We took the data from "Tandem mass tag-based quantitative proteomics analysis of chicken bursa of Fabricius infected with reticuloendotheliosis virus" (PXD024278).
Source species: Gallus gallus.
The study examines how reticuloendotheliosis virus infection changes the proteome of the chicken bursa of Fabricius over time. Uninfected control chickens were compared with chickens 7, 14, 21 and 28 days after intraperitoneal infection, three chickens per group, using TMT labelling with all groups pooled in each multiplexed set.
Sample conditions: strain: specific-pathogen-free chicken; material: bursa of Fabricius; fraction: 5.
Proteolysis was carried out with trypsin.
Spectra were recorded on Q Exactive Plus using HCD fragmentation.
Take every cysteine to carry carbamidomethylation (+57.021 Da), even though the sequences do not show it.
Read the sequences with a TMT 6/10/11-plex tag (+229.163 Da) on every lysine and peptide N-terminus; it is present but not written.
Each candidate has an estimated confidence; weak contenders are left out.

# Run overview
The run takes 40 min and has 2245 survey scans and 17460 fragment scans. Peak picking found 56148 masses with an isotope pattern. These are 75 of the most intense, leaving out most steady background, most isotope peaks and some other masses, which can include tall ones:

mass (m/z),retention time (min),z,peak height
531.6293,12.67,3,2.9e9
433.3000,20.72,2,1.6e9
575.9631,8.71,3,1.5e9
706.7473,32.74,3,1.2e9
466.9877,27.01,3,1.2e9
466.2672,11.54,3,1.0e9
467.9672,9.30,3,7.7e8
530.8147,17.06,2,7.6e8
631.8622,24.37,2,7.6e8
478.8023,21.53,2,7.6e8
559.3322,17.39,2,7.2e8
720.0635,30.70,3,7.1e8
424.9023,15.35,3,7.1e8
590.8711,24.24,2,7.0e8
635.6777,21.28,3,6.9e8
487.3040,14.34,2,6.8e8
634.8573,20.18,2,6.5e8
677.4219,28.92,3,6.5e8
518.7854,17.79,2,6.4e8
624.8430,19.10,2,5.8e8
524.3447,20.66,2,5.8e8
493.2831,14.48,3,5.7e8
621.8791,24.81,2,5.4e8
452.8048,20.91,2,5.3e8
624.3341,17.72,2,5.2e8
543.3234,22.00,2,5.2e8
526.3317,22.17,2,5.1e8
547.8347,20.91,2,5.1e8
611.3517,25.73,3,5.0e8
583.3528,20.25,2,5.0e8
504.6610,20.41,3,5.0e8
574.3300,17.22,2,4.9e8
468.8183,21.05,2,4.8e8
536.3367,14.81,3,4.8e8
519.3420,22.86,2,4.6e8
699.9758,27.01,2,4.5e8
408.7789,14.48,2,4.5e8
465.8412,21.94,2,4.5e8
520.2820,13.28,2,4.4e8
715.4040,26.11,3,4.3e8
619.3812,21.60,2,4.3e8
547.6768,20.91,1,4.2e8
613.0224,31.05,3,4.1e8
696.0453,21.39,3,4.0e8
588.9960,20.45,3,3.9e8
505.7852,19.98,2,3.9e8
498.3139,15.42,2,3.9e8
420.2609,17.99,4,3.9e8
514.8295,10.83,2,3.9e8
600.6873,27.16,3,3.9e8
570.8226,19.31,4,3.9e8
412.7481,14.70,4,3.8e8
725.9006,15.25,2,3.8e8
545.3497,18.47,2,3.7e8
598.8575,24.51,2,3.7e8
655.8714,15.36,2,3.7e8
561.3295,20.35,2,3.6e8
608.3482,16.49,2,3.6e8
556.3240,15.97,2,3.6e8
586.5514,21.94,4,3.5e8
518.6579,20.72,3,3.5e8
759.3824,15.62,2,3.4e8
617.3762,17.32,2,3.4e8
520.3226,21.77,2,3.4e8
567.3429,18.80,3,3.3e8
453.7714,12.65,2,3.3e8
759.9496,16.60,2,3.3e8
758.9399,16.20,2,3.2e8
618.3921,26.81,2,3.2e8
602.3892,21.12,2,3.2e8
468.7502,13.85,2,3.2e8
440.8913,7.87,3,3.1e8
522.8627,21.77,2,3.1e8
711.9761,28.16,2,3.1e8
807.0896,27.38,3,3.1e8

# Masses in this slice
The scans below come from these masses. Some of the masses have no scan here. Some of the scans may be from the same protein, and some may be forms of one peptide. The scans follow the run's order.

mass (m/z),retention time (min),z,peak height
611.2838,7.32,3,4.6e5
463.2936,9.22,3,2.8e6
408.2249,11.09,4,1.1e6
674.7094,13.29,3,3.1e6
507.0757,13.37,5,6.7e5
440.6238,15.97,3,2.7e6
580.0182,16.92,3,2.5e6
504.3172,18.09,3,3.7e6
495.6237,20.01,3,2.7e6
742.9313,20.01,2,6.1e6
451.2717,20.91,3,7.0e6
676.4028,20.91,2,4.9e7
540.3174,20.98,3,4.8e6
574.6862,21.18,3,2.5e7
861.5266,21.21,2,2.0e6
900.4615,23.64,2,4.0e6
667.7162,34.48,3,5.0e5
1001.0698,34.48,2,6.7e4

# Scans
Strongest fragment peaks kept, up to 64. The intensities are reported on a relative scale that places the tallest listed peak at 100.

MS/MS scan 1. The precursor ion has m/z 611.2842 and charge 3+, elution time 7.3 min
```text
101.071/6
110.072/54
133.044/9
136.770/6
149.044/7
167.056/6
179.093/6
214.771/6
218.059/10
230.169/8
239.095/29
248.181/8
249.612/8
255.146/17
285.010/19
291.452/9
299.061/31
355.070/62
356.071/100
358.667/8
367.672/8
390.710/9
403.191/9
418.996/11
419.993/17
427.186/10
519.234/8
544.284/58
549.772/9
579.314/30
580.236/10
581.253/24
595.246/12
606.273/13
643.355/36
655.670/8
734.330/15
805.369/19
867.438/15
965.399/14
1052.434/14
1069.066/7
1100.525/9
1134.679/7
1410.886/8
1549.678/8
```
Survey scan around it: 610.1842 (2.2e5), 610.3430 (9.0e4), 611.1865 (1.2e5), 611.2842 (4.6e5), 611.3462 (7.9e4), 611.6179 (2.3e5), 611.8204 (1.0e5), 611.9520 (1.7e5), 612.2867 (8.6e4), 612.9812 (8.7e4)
Peptide call: ECSQACSHVGSQPR (confidence 99%)
Protein: Serine peptidase inhibitor, Kunitz type 4 (SPINT4, A0A8V0Z096)
Assignments: 101.071 -> immonium Q | 110.072 -> immonium H | 133.044 -> immonium C(cam) | 230.169 -> intact tag | 255.146 -> y2-NH3 | 390.710 -> y7^2+ | 519.234 -> b2 | 544.284 -> y5 | 595.246 -> b8^2+ | 606.273 -> b3 | 643.355 -> y6 | 734.330 -> b4 | 805.369 -> b5 | 867.438 -> y8 | 965.399 -> b6 | 1052.434 -> b7

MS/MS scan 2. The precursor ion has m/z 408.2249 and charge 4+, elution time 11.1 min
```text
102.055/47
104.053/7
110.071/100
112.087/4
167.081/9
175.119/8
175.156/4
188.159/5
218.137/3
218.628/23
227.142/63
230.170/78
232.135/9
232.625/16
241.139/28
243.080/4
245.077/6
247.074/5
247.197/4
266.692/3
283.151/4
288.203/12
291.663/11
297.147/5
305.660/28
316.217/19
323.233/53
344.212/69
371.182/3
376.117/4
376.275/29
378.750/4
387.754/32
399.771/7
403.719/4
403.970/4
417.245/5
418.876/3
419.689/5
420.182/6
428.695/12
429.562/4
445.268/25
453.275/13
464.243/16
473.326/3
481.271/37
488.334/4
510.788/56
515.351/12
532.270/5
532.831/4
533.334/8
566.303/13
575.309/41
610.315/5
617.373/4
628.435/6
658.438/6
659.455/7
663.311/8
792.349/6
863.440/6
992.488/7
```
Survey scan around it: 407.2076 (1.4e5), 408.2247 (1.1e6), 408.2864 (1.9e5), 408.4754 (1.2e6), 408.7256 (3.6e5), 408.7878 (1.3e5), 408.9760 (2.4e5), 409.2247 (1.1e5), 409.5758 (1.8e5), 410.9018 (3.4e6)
Peptide call: NHEMDEIRK (confidence 99%)
Protein: Structural maintenance of chromosomes protein (SMC1, Q8AWB7)
Assignments: 102.055 -> immonium E | 104.053 -> immonium M | 110.071 -> immonium H | 112.087 -> immonium R-NH3 | 230.170 -> intact tag | 232.135 -> b2-H2O^2+ | 232.625 -> b2-NH3^2+ | 241.139 -> b2^2+ | 245.077 -> int DE | 247.074 -> int MD | 266.692 -> y2^2+ | 297.147 -> b3-NH3^2+ | 305.660 -> b3^2+ | 316.217 -> a1 | 323.233 -> y3^2+ | 344.212 -> b1 | 371.182 -> b4^2+ | 376.117 -> int EMD | 376.275 -> y1 | 378.750 -> y4-H2O^2+ | 387.754 -> y4^2+ | 403.719 -> parent-H2O^4+ | 403.970 -> parent-NH3^4+ | 418.876 -> b8^3+ | 419.689 -> b5-H2O^2+ | 420.182 -> b5-NH3^2+ | 428.695 -> b5^2+ | 429.562 -> y8^3+ | 445.268 -> y5^2+ | 453.275 -> a2 | 464.243 -> b2-NH3 | 481.271 -> b2 | 510.788 -> y6^2+ | 515.351 -> y2-NH3 | 566.303 -> y7-H2O^2+ | 575.309 -> y7^2+ | 610.315 -> b3 | 628.435 -> y3-NH3

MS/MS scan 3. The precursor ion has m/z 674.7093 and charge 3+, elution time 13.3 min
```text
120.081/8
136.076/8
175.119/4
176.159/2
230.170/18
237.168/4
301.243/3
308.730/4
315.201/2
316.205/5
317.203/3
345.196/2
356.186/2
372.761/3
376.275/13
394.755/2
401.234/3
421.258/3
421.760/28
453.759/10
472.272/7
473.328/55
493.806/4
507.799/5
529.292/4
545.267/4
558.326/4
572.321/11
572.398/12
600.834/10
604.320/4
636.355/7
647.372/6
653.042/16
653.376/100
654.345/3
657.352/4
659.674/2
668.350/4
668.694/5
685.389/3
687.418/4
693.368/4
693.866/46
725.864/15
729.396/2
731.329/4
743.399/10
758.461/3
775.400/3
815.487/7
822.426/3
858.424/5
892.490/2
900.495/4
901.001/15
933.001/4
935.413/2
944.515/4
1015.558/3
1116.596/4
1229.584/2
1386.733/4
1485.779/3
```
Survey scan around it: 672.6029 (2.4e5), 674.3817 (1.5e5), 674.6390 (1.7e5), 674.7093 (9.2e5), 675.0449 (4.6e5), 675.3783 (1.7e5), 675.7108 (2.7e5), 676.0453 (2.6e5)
Peptide call: M[Oxidation]KGDTAEGADVPK (confidence 99%)
Protein: Integrator complex subunit 12 (INTS12, A0A8V0XXG2)
Assignments: 230.170 -> intact tag | 237.168 -> y2^2+ | 376.275 -> y1 | 453.759 -> b4^2+ | 473.328 -> y2 | 572.398 -> y3 | 604.320 -> b7^2+ | 653.376 -> parent-CH4SO^3+ | 668.350 -> b9^2+ | 687.418 -> y4 | 725.864 -> b10^2+ | 758.461 -> y5 | 775.400 -> b11^2+ | 815.487 -> y6 | 944.515 -> y7 | 1015.558 -> y8 | 1116.596 -> y9 | 1386.733 -> b10-CH4SO

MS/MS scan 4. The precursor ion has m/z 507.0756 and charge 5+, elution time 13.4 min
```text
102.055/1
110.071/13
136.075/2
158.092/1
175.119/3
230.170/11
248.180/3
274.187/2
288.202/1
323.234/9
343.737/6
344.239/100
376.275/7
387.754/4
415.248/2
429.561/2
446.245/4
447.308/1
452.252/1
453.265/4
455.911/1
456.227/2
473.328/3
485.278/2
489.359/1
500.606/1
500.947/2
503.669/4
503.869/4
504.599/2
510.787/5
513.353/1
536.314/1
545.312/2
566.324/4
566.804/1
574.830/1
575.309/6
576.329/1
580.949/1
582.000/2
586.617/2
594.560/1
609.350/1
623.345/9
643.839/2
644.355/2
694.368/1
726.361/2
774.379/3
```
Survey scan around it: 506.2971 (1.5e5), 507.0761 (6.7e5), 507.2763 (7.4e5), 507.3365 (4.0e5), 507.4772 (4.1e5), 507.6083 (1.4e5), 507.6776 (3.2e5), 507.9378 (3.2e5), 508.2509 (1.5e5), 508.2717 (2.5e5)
Relative to scan 2, this peptide measures about 901.47 Da heavier. Shared peaks include scan 2's y1, y3^2+, y4^2+, y6^2+, y7^2+ and y8^3+.
Peptide call: SEVNDKNHEMDEIRK (confidence 99%)
Protein: Structural maintenance of chromosomes protein (SMC1, Q8AWB7)
Assignments: 102.055 -> immonium E | 110.071 -> immonium H | 230.170 -> intact tag | 323.234 -> y3^2+ | 376.275 -> y1 | 387.754 -> y4^2+ | 429.561 -> y8^3+ | 446.245 -> b2 | 503.669 -> parent-NH3^5+ | 503.869 -> parent-NH3^5+ isotope | 504.599 -> b9^3+ | 510.787 -> y6^2+ | 545.312 -> b3 | 566.324 -> b6^2+ | 575.309 -> y7^2+ | 586.617 -> b11^3+ | 623.345 -> b7^2+ | 643.839 -> y8^2+ | 774.379 -> b5

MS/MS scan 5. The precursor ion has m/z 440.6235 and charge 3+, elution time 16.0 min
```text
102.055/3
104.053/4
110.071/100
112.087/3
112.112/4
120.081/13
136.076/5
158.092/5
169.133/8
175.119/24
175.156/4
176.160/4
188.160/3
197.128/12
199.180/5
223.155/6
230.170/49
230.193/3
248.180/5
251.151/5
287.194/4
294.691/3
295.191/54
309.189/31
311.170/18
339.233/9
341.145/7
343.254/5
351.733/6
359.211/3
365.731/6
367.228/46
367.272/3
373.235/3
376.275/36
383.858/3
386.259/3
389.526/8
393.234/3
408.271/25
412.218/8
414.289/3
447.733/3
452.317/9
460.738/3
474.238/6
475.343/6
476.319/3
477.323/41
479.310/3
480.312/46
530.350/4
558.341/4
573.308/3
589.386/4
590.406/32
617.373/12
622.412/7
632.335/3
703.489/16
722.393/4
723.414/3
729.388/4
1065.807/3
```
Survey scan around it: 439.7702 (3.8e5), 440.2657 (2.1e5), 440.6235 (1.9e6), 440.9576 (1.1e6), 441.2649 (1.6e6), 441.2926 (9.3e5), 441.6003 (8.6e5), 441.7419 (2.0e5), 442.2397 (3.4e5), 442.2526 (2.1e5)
Peptide call: HIHLLTK (confidence 99%)
Protein: Phosphoinositide phospholipase C (PLCD1, A0A8V1A5Y9)
Assignments: 110.071 -> immonium H | 223.155 -> int IH-CO | 230.170 -> intact tag | 251.151 -> int IH | 287.194 -> y3-NH3^2+ | 309.189 -> b3^2+ | 339.233 -> a1 | 365.731 -> b4^2+ | 367.228 -> b1 | 376.275 -> y1 | 452.317 -> a2 | 477.323 -> y2 | 480.312 -> b2 | 590.406 -> y3 | 617.373 -> b3 | 703.489 -> y4

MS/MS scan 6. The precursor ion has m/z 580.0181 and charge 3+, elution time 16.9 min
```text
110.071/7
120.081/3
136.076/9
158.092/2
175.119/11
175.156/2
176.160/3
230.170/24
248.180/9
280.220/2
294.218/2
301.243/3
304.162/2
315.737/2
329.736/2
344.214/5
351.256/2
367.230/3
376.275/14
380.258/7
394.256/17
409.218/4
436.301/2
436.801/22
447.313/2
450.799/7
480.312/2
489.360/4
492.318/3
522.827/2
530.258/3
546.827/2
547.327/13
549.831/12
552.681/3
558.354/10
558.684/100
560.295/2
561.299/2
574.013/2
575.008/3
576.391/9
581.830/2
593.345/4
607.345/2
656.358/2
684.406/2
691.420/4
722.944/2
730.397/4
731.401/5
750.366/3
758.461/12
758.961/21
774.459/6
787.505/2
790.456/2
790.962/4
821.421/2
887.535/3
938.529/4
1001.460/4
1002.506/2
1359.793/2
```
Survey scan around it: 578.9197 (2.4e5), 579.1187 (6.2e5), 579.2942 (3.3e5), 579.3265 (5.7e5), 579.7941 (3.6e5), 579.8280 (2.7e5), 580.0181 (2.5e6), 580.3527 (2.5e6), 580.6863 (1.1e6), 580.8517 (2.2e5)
Peptide call: KAEIM[Oxidation]DSIK (confidence 99%)
Protein: Structural maintenance of chromosomes protein (SMC1, Q8AWB7)
Assignments: 230.170 -> intact tag | 294.218 -> b1^2+ | 329.736 -> b2^2+ | 376.275 -> y1 | 394.256 -> b3^2+ | 450.799 -> b4^2+ | 489.360 -> y2 | 558.684 -> parent-CH4SO^3+ | 574.013 -> parent-H2O^3+ | 576.391 -> y3 | 581.830 -> b6^2+ | 691.420 -> y4 | 774.459 -> y5-CH4SO | 787.505 -> b3 | 821.421 -> y5-NH3 | 887.535 -> y6-CH4SO

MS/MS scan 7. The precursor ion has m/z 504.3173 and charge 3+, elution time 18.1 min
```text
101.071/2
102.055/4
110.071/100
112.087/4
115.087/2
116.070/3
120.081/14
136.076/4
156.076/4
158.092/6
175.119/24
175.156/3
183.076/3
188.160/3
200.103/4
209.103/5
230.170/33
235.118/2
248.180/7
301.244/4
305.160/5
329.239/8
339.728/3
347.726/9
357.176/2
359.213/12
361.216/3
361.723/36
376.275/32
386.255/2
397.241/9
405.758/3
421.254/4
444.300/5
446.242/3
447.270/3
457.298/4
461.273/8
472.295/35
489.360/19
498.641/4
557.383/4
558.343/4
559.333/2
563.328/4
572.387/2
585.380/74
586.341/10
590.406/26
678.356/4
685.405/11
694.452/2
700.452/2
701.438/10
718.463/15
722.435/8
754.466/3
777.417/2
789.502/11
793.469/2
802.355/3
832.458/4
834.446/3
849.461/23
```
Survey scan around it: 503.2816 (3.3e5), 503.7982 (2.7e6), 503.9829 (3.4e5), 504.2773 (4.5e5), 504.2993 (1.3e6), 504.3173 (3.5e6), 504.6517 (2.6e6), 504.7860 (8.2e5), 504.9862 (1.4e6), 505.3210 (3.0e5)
Peptide call: EILHAQTLK (confidence 99%)
Protein: Ras-specific guanine nucleotide-releasing factor RalGPS1 (RALGPS1, Q5ZJK0)
Assignments: 101.071 -> immonium Q | 102.055 -> immonium E | 110.071 -> immonium H | 200.103 -> int AQ | 209.103 -> int HA | 230.170 -> intact tag | 359.213 -> b1 | 361.723 -> b4^2+ | 376.275 -> y1 | 397.241 -> b5^2+ | 444.300 -> a2 | 461.273 -> b6^2+ | 472.295 -> b2 | 489.360 -> y2 | 498.641 -> parent-NH3^3+ | 557.383 -> a3 | 559.333 -> b8-H2O^2+ | 585.380 -> b3 | 590.406 -> y3 | 700.452 -> y4-H2O | 701.438 -> y4-NH3 | 718.463 -> y4 | 722.435 -> b4 | 789.502 -> y5 | 793.469 -> b5

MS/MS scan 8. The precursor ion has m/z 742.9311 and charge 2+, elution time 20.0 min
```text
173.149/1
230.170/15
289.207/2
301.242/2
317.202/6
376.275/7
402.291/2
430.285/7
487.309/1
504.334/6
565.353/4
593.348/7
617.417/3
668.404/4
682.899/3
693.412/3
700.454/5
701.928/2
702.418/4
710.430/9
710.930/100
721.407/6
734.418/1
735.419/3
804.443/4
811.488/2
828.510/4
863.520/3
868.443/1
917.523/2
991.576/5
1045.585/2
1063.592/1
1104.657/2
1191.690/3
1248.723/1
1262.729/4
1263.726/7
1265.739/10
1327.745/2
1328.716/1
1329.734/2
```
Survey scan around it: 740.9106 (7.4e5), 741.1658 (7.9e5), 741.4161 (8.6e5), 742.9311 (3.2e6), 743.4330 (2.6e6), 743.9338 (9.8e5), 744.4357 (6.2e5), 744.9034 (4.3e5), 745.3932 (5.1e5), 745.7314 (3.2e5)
Peptide call: SLYQM[Oxidation]IQK (confidence 99%)
Protein: Annexin A5 (ANXA5, P17153)
Assignments: 230.170 -> intact tag | 289.207 -> a1 | 317.202 -> b1 | 376.275 -> y1 | 402.291 -> a2 | 430.285 -> b2 | 487.309 -> y2-NH3 | 504.334 -> y2 | 565.353 -> a3 | 593.348 -> b3 | 617.417 -> y3 | 693.412 -> a4 | 700.454 -> y4-CH4SO | 710.930 -> parent-CH4SO^2+ | 721.407 -> b4 | 734.418 -> parent-NH3^2+ | 804.443 -> b5-CH4SO | 828.510 -> y5-CH4SO | 868.443 -> b5 | 917.523 -> b6-CH4SO | 991.576 -> y6-CH4SO | 1045.585 -> b7-CH4SO | 1104.657 -> y7-CH4SO

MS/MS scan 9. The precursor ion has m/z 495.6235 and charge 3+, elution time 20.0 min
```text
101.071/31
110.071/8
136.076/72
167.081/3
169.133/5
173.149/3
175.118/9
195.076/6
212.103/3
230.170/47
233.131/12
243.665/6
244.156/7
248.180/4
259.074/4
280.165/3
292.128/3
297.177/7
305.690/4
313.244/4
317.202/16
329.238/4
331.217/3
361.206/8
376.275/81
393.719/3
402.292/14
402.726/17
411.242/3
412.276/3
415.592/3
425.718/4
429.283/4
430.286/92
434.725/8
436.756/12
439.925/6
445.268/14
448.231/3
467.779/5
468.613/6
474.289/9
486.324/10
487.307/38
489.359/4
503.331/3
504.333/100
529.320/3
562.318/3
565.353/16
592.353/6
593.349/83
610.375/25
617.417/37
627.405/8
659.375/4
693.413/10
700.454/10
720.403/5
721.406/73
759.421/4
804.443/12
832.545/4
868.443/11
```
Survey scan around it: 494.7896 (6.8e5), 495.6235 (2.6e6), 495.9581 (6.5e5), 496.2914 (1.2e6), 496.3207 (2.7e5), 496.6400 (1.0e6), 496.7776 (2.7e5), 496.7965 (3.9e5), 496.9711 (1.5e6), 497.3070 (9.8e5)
Same neutral mass as scan 8, at another charge and at about the same time. Shared peaks include scan 8's b1, b2, b3, b4, b5, y1, y2 and y3.
Peptide call: SLYQM[Oxidation]IQK (confidence 99%)
Protein: Annexin A5 (ANXA5, P17153)
Assignments: 101.071 -> immonium Q | 136.076 -> immonium Y | 230.170 -> intact tag | 244.156 -> y2-NH3^2+ | 292.128 -> int YQ | 317.202 -> b1 | 376.275 -> y1 | 402.292 -> a2 | 412.276 -> b2-H2O | 430.286 -> b2 | 474.289 -> parent-CH4SO^3+ | 486.324 -> y2-H2O | 487.307 -> y2-NH3 | 504.333 -> y2 | 565.353 -> a3 | 593.349 -> b3 | 617.417 -> y3 | 693.413 -> a4 | 700.454 -> y4-CH4SO | 721.406 -> b4 | 804.443 -> b5-CH4SO | 868.443 -> b5

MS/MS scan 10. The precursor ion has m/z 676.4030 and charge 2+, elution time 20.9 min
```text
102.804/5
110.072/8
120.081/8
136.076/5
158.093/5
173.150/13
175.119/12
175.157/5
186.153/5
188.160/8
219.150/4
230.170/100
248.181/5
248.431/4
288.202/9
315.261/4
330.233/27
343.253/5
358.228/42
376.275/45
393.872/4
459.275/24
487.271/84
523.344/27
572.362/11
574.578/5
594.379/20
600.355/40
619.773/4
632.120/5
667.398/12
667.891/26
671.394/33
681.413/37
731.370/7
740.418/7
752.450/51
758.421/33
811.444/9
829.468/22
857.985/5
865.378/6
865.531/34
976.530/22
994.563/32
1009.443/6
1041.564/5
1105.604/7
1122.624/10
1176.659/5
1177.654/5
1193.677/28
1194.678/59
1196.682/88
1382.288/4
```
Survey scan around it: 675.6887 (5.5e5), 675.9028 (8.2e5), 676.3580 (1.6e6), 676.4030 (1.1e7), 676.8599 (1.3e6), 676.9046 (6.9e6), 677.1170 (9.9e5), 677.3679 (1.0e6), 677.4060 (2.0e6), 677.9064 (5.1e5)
Peptide call: QEIASAFK (confidence 99%)
Protein: Annexin A5 (ANXA5, P17153)
Assignments: 120.081 -> immonium F | 230.170 -> intact tag | 330.233 -> a1 | 358.228 -> b1 | 376.275 -> y1 | 459.275 -> a2 | 487.271 -> b2 | 523.344 -> y2 | 572.362 -> a3 | 594.379 -> y3 | 600.355 -> b3 | 667.398 -> parent-H2O^2+ | 667.891 -> parent-NH3^2+ | 671.394 -> b4 | 681.413 -> y4 | 740.418 -> b5-H2O | 752.450 -> y5 | 758.421 -> b5 | 811.444 -> b6-H2O | 829.468 -> b6 | 865.531 -> y6 | 976.530 -> b7

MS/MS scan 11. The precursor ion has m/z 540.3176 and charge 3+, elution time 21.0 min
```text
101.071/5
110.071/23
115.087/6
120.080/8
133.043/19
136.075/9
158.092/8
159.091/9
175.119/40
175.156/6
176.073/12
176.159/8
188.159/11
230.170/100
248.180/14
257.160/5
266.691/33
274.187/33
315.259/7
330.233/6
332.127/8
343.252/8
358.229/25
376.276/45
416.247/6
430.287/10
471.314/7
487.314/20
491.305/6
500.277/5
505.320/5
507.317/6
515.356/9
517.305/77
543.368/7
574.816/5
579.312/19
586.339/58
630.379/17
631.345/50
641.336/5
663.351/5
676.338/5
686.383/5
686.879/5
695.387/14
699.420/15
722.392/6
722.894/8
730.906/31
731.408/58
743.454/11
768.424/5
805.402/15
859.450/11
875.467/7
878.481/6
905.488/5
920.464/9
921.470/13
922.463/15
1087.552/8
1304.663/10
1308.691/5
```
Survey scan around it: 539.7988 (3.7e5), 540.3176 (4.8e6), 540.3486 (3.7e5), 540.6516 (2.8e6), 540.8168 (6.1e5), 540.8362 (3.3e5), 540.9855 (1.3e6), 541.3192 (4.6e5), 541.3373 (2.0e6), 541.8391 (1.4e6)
Peptide call: QIDLCLDRK (confidence 99%)
Protein: Retinol-binding protein 4 (RBP4, P41263)
Assignments: 101.071 -> immonium Q | 133.043 -> immonium C(cam) | 230.170 -> intact tag | 266.691 -> y2^2+ | 330.233 -> a1 | 358.229 -> b1 | 376.276 -> y1 | 471.314 -> b2 | 515.356 -> y2-NH3 | 517.305 -> y6^2+ | 574.816 -> y7^2+ | 586.339 -> b3 | 630.379 -> y3-NH3 | 699.420 -> b4 | 743.454 -> y4-NH3 | 859.450 -> b5 | 1087.552 -> b7

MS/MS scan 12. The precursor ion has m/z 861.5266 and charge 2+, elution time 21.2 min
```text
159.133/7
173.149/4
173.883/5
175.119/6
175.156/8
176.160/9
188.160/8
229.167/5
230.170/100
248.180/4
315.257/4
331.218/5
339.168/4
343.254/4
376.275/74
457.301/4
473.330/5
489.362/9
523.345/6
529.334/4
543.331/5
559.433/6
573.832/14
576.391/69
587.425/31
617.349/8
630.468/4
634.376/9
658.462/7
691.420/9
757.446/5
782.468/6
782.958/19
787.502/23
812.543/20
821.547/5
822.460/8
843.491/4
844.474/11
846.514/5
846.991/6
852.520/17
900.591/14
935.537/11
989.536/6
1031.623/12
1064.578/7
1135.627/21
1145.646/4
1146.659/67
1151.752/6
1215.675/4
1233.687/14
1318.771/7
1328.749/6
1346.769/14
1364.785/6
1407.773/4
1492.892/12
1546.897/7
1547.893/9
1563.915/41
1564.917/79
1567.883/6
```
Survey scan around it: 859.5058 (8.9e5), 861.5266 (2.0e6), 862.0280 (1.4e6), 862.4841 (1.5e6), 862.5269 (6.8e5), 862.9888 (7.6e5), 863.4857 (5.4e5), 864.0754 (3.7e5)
Relative to scan 6, this peptide measures about 15.99 Da lighter. Recurring here: scan 6's b3, y1, y2, y3 and y4. Shifted by that mass, divided by the ion's charge: that scan's b6^2+ to 573.832.
Peptide call: KAEIMDSIK (confidence 99%)
Protein: Structural maintenance of chromosomes protein (SMC1, Q8AWB7)
Assignments: 230.170 -> intact tag | 376.275 -> y1 | 489.362 -> y2 | 559.433 -> a1 | 573.832 -> b6^2+ | 576.391 -> y3 | 587.425 -> b1 | 617.349 -> b7^2+ | 630.468 -> a2 | 658.462 -> b2 | 691.420 -> y4 | 787.502 -> b3 | 822.460 -> y5 | 852.520 -> parent-H2O^2+ | 900.591 -> b4 | 935.537 -> y6 | 1031.623 -> b5 | 1064.578 -> y7 | 1135.627 -> y8 | 1146.659 -> b6 | 1215.675 -> b7-H2O | 1233.687 -> b7 | 1318.771 -> a8 | 1328.749 -> b8-H2O | 1346.769 -> b8

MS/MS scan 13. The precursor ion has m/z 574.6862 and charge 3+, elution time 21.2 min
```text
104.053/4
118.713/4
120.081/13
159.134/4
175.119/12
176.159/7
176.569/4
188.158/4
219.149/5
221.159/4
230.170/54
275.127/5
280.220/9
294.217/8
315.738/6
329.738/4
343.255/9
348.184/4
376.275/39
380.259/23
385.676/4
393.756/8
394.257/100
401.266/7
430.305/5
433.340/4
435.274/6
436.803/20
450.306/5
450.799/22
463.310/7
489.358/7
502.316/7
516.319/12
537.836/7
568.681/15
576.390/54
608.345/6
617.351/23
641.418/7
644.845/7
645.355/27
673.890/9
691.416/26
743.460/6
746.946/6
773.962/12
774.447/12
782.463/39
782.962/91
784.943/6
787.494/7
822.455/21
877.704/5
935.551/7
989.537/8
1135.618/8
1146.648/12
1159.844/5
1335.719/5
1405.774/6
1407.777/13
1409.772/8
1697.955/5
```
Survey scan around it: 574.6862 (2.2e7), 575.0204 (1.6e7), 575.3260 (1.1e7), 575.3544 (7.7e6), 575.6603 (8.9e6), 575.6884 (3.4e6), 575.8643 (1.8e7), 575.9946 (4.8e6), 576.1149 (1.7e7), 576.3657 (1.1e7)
Same neutral mass as scan 12, in a different charge state and at about the same time. Shared peaks include scan 12's b7^2+, y1, y2, y3, y4, y5, y6 and y8.
Peptide call: KAEIMDSIK (confidence 99%)
Protein: Structural maintenance of chromosomes protein (SMC1, Q8AWB7)
Assignments: 104.053 -> immonium M | 230.170 -> intact tag | 294.217 -> b1^2+ | 329.738 -> b2^2+ | 376.275 -> y1 | 394.257 -> b3^2+ | 450.799 -> b4^2+ | 489.358 -> y2 | 516.319 -> b5^2+ | 568.681 -> parent-H2O^3+ | 576.390 -> y3 | 608.345 -> b7-H2O^2+ | 617.351 -> b7^2+ | 673.890 -> b8^2+ | 691.416 -> y4 | 822.455 -> y5 | 935.551 -> y6 | 1135.618 -> y8 | 1146.648 -> b6

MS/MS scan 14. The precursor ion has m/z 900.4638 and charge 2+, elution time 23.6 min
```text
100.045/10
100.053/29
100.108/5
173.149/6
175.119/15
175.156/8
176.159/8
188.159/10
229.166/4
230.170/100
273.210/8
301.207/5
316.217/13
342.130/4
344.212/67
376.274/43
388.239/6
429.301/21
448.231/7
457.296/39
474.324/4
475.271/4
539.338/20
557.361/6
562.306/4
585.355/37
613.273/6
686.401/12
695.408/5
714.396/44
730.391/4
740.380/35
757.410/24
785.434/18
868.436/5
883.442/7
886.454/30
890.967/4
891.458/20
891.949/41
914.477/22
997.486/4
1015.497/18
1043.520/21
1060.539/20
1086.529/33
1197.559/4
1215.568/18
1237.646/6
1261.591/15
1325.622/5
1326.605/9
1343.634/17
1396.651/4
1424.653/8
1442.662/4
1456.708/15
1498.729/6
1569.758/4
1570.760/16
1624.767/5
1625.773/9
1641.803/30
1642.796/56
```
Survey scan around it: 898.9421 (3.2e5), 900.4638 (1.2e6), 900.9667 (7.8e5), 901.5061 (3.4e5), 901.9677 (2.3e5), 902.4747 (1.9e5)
Peptide call: QVQEAGEEGRGPASR (confidence 60%); or anything else (confidence 40%)
Protein: Zinc finger and BTB domain-containing protein 17 (ZBTB17, A0A8V0Z3G0), if the peptide is right
Assignments: 175.119 -> y1 | 230.170 -> intact tag | 429.301 -> a2 | 457.296 -> b2 | 557.361 -> a3 | 585.355 -> b3 | 686.401 -> a4 | 714.396 -> b4 | 785.434 -> b5 | 891.458 -> parent-H2O^2+ | 891.949 -> parent-NH3^2+ | 997.486 -> y10-H2O | 1015.497 -> y10 | 1086.529 -> y11 | 1197.559 -> y12-H2O | 1215.568 -> y12 | 1325.622 -> y13-H2O | 1326.605 -> y13-NH3 | 1343.634 -> y13

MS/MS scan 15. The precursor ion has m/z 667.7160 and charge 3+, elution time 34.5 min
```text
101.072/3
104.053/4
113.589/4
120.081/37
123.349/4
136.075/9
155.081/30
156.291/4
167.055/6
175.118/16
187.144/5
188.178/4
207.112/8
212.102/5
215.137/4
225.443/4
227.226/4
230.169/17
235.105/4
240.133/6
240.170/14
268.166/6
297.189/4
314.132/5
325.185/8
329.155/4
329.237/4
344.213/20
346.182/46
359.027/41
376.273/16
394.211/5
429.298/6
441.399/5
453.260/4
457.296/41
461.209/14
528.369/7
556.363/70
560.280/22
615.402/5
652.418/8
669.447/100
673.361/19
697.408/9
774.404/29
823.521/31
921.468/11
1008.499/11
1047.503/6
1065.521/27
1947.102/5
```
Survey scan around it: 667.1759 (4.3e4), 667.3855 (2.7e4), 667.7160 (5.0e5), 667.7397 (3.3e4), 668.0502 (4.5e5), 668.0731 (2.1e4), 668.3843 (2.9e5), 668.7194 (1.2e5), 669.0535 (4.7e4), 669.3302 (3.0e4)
Peptide call: NLVLPGIGSFTIVDGNR (confidence 99%)
Protein: NEDD8-activating enzyme E1 regulatory subunit (NAE1, Q5ZIE6)
Assignments: 120.081 -> immonium F | 155.081 -> int PG | 175.118 -> y1 | 187.144 -> int TI-CO | 207.112 -> int SF-CO | 215.137 -> int TI | 230.169 -> intact tag | 235.105 -> int SF | 268.166 -> int LPG | 325.185 -> int PGIG | 329.155 -> y3-NH3 | 344.213 -> b1 | 346.182 -> y3 | 429.298 -> a2 | 457.296 -> b2 | 461.209 -> y4 | 528.369 -> a3 | 556.363 -> b3 | 560.280 -> y5 | 652.418 -> b4-NH3 | 669.447 -> b4 | 673.361 -> y6 | 774.404 -> y7 | 823.521 -> b6 | 921.468 -> y8 | 1008.499 -> y9 | 1065.521 -> y10

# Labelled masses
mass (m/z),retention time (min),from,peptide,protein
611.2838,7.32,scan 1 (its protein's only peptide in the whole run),ECSQACSHVGSQPR,SPINT4 (rests on one peptide)
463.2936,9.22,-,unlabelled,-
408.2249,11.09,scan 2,NHEMDEIRK,SMC1
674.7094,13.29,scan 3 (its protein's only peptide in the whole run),M[Oxidation]KGDTAEGADVPK,INTS12 (rests on one peptide)
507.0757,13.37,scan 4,SEVNDKNHEMDEIRK,SMC1
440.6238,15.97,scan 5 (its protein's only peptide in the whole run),HIHLLTK,PLCD1 (rests on one peptide)
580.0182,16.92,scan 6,KAEIM[Oxidation]DSIK,SMC1
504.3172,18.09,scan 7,EILHAQTLK,RALGPS1
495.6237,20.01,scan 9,SLYQM[Oxidation]IQK,ANXA5
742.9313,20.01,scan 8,SLYQM[Oxidation]IQK,ANXA5
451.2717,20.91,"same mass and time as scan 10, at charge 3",QEIASAFK,ANXA5
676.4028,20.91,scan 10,QEIASAFK,ANXA5
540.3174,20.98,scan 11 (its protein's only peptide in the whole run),QIDLCLDRK,RBP4 (rests on one peptide)
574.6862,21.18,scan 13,KAEIMDSIK,SMC1
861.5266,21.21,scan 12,KAEIMDSIK,SMC1
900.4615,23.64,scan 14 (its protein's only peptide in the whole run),QVQEAGEEGRGPASR (uncertain),"ZBTB17, if the peptide is right (rests on one peptide)"
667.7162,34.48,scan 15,NLVLPGIGSFTIVDGNR,NAE1
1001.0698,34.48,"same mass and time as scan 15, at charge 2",NLVLPGIGSFTIVDGNR,NAE1

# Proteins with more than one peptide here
- Scans 2, 4, 6, 12 and 13: 3 peptides of Structural maintenance of chromosomes protein (SMC1, Q8AWB7). These scans cover residues 500-508 and 882-896 of its 1234 residues.
- Scans 8, 9 and 10: 2 peptides of Annexin A5 (ANXA5, P17153). These scans cover residues 51-58 and 295-302 of its 321 residues.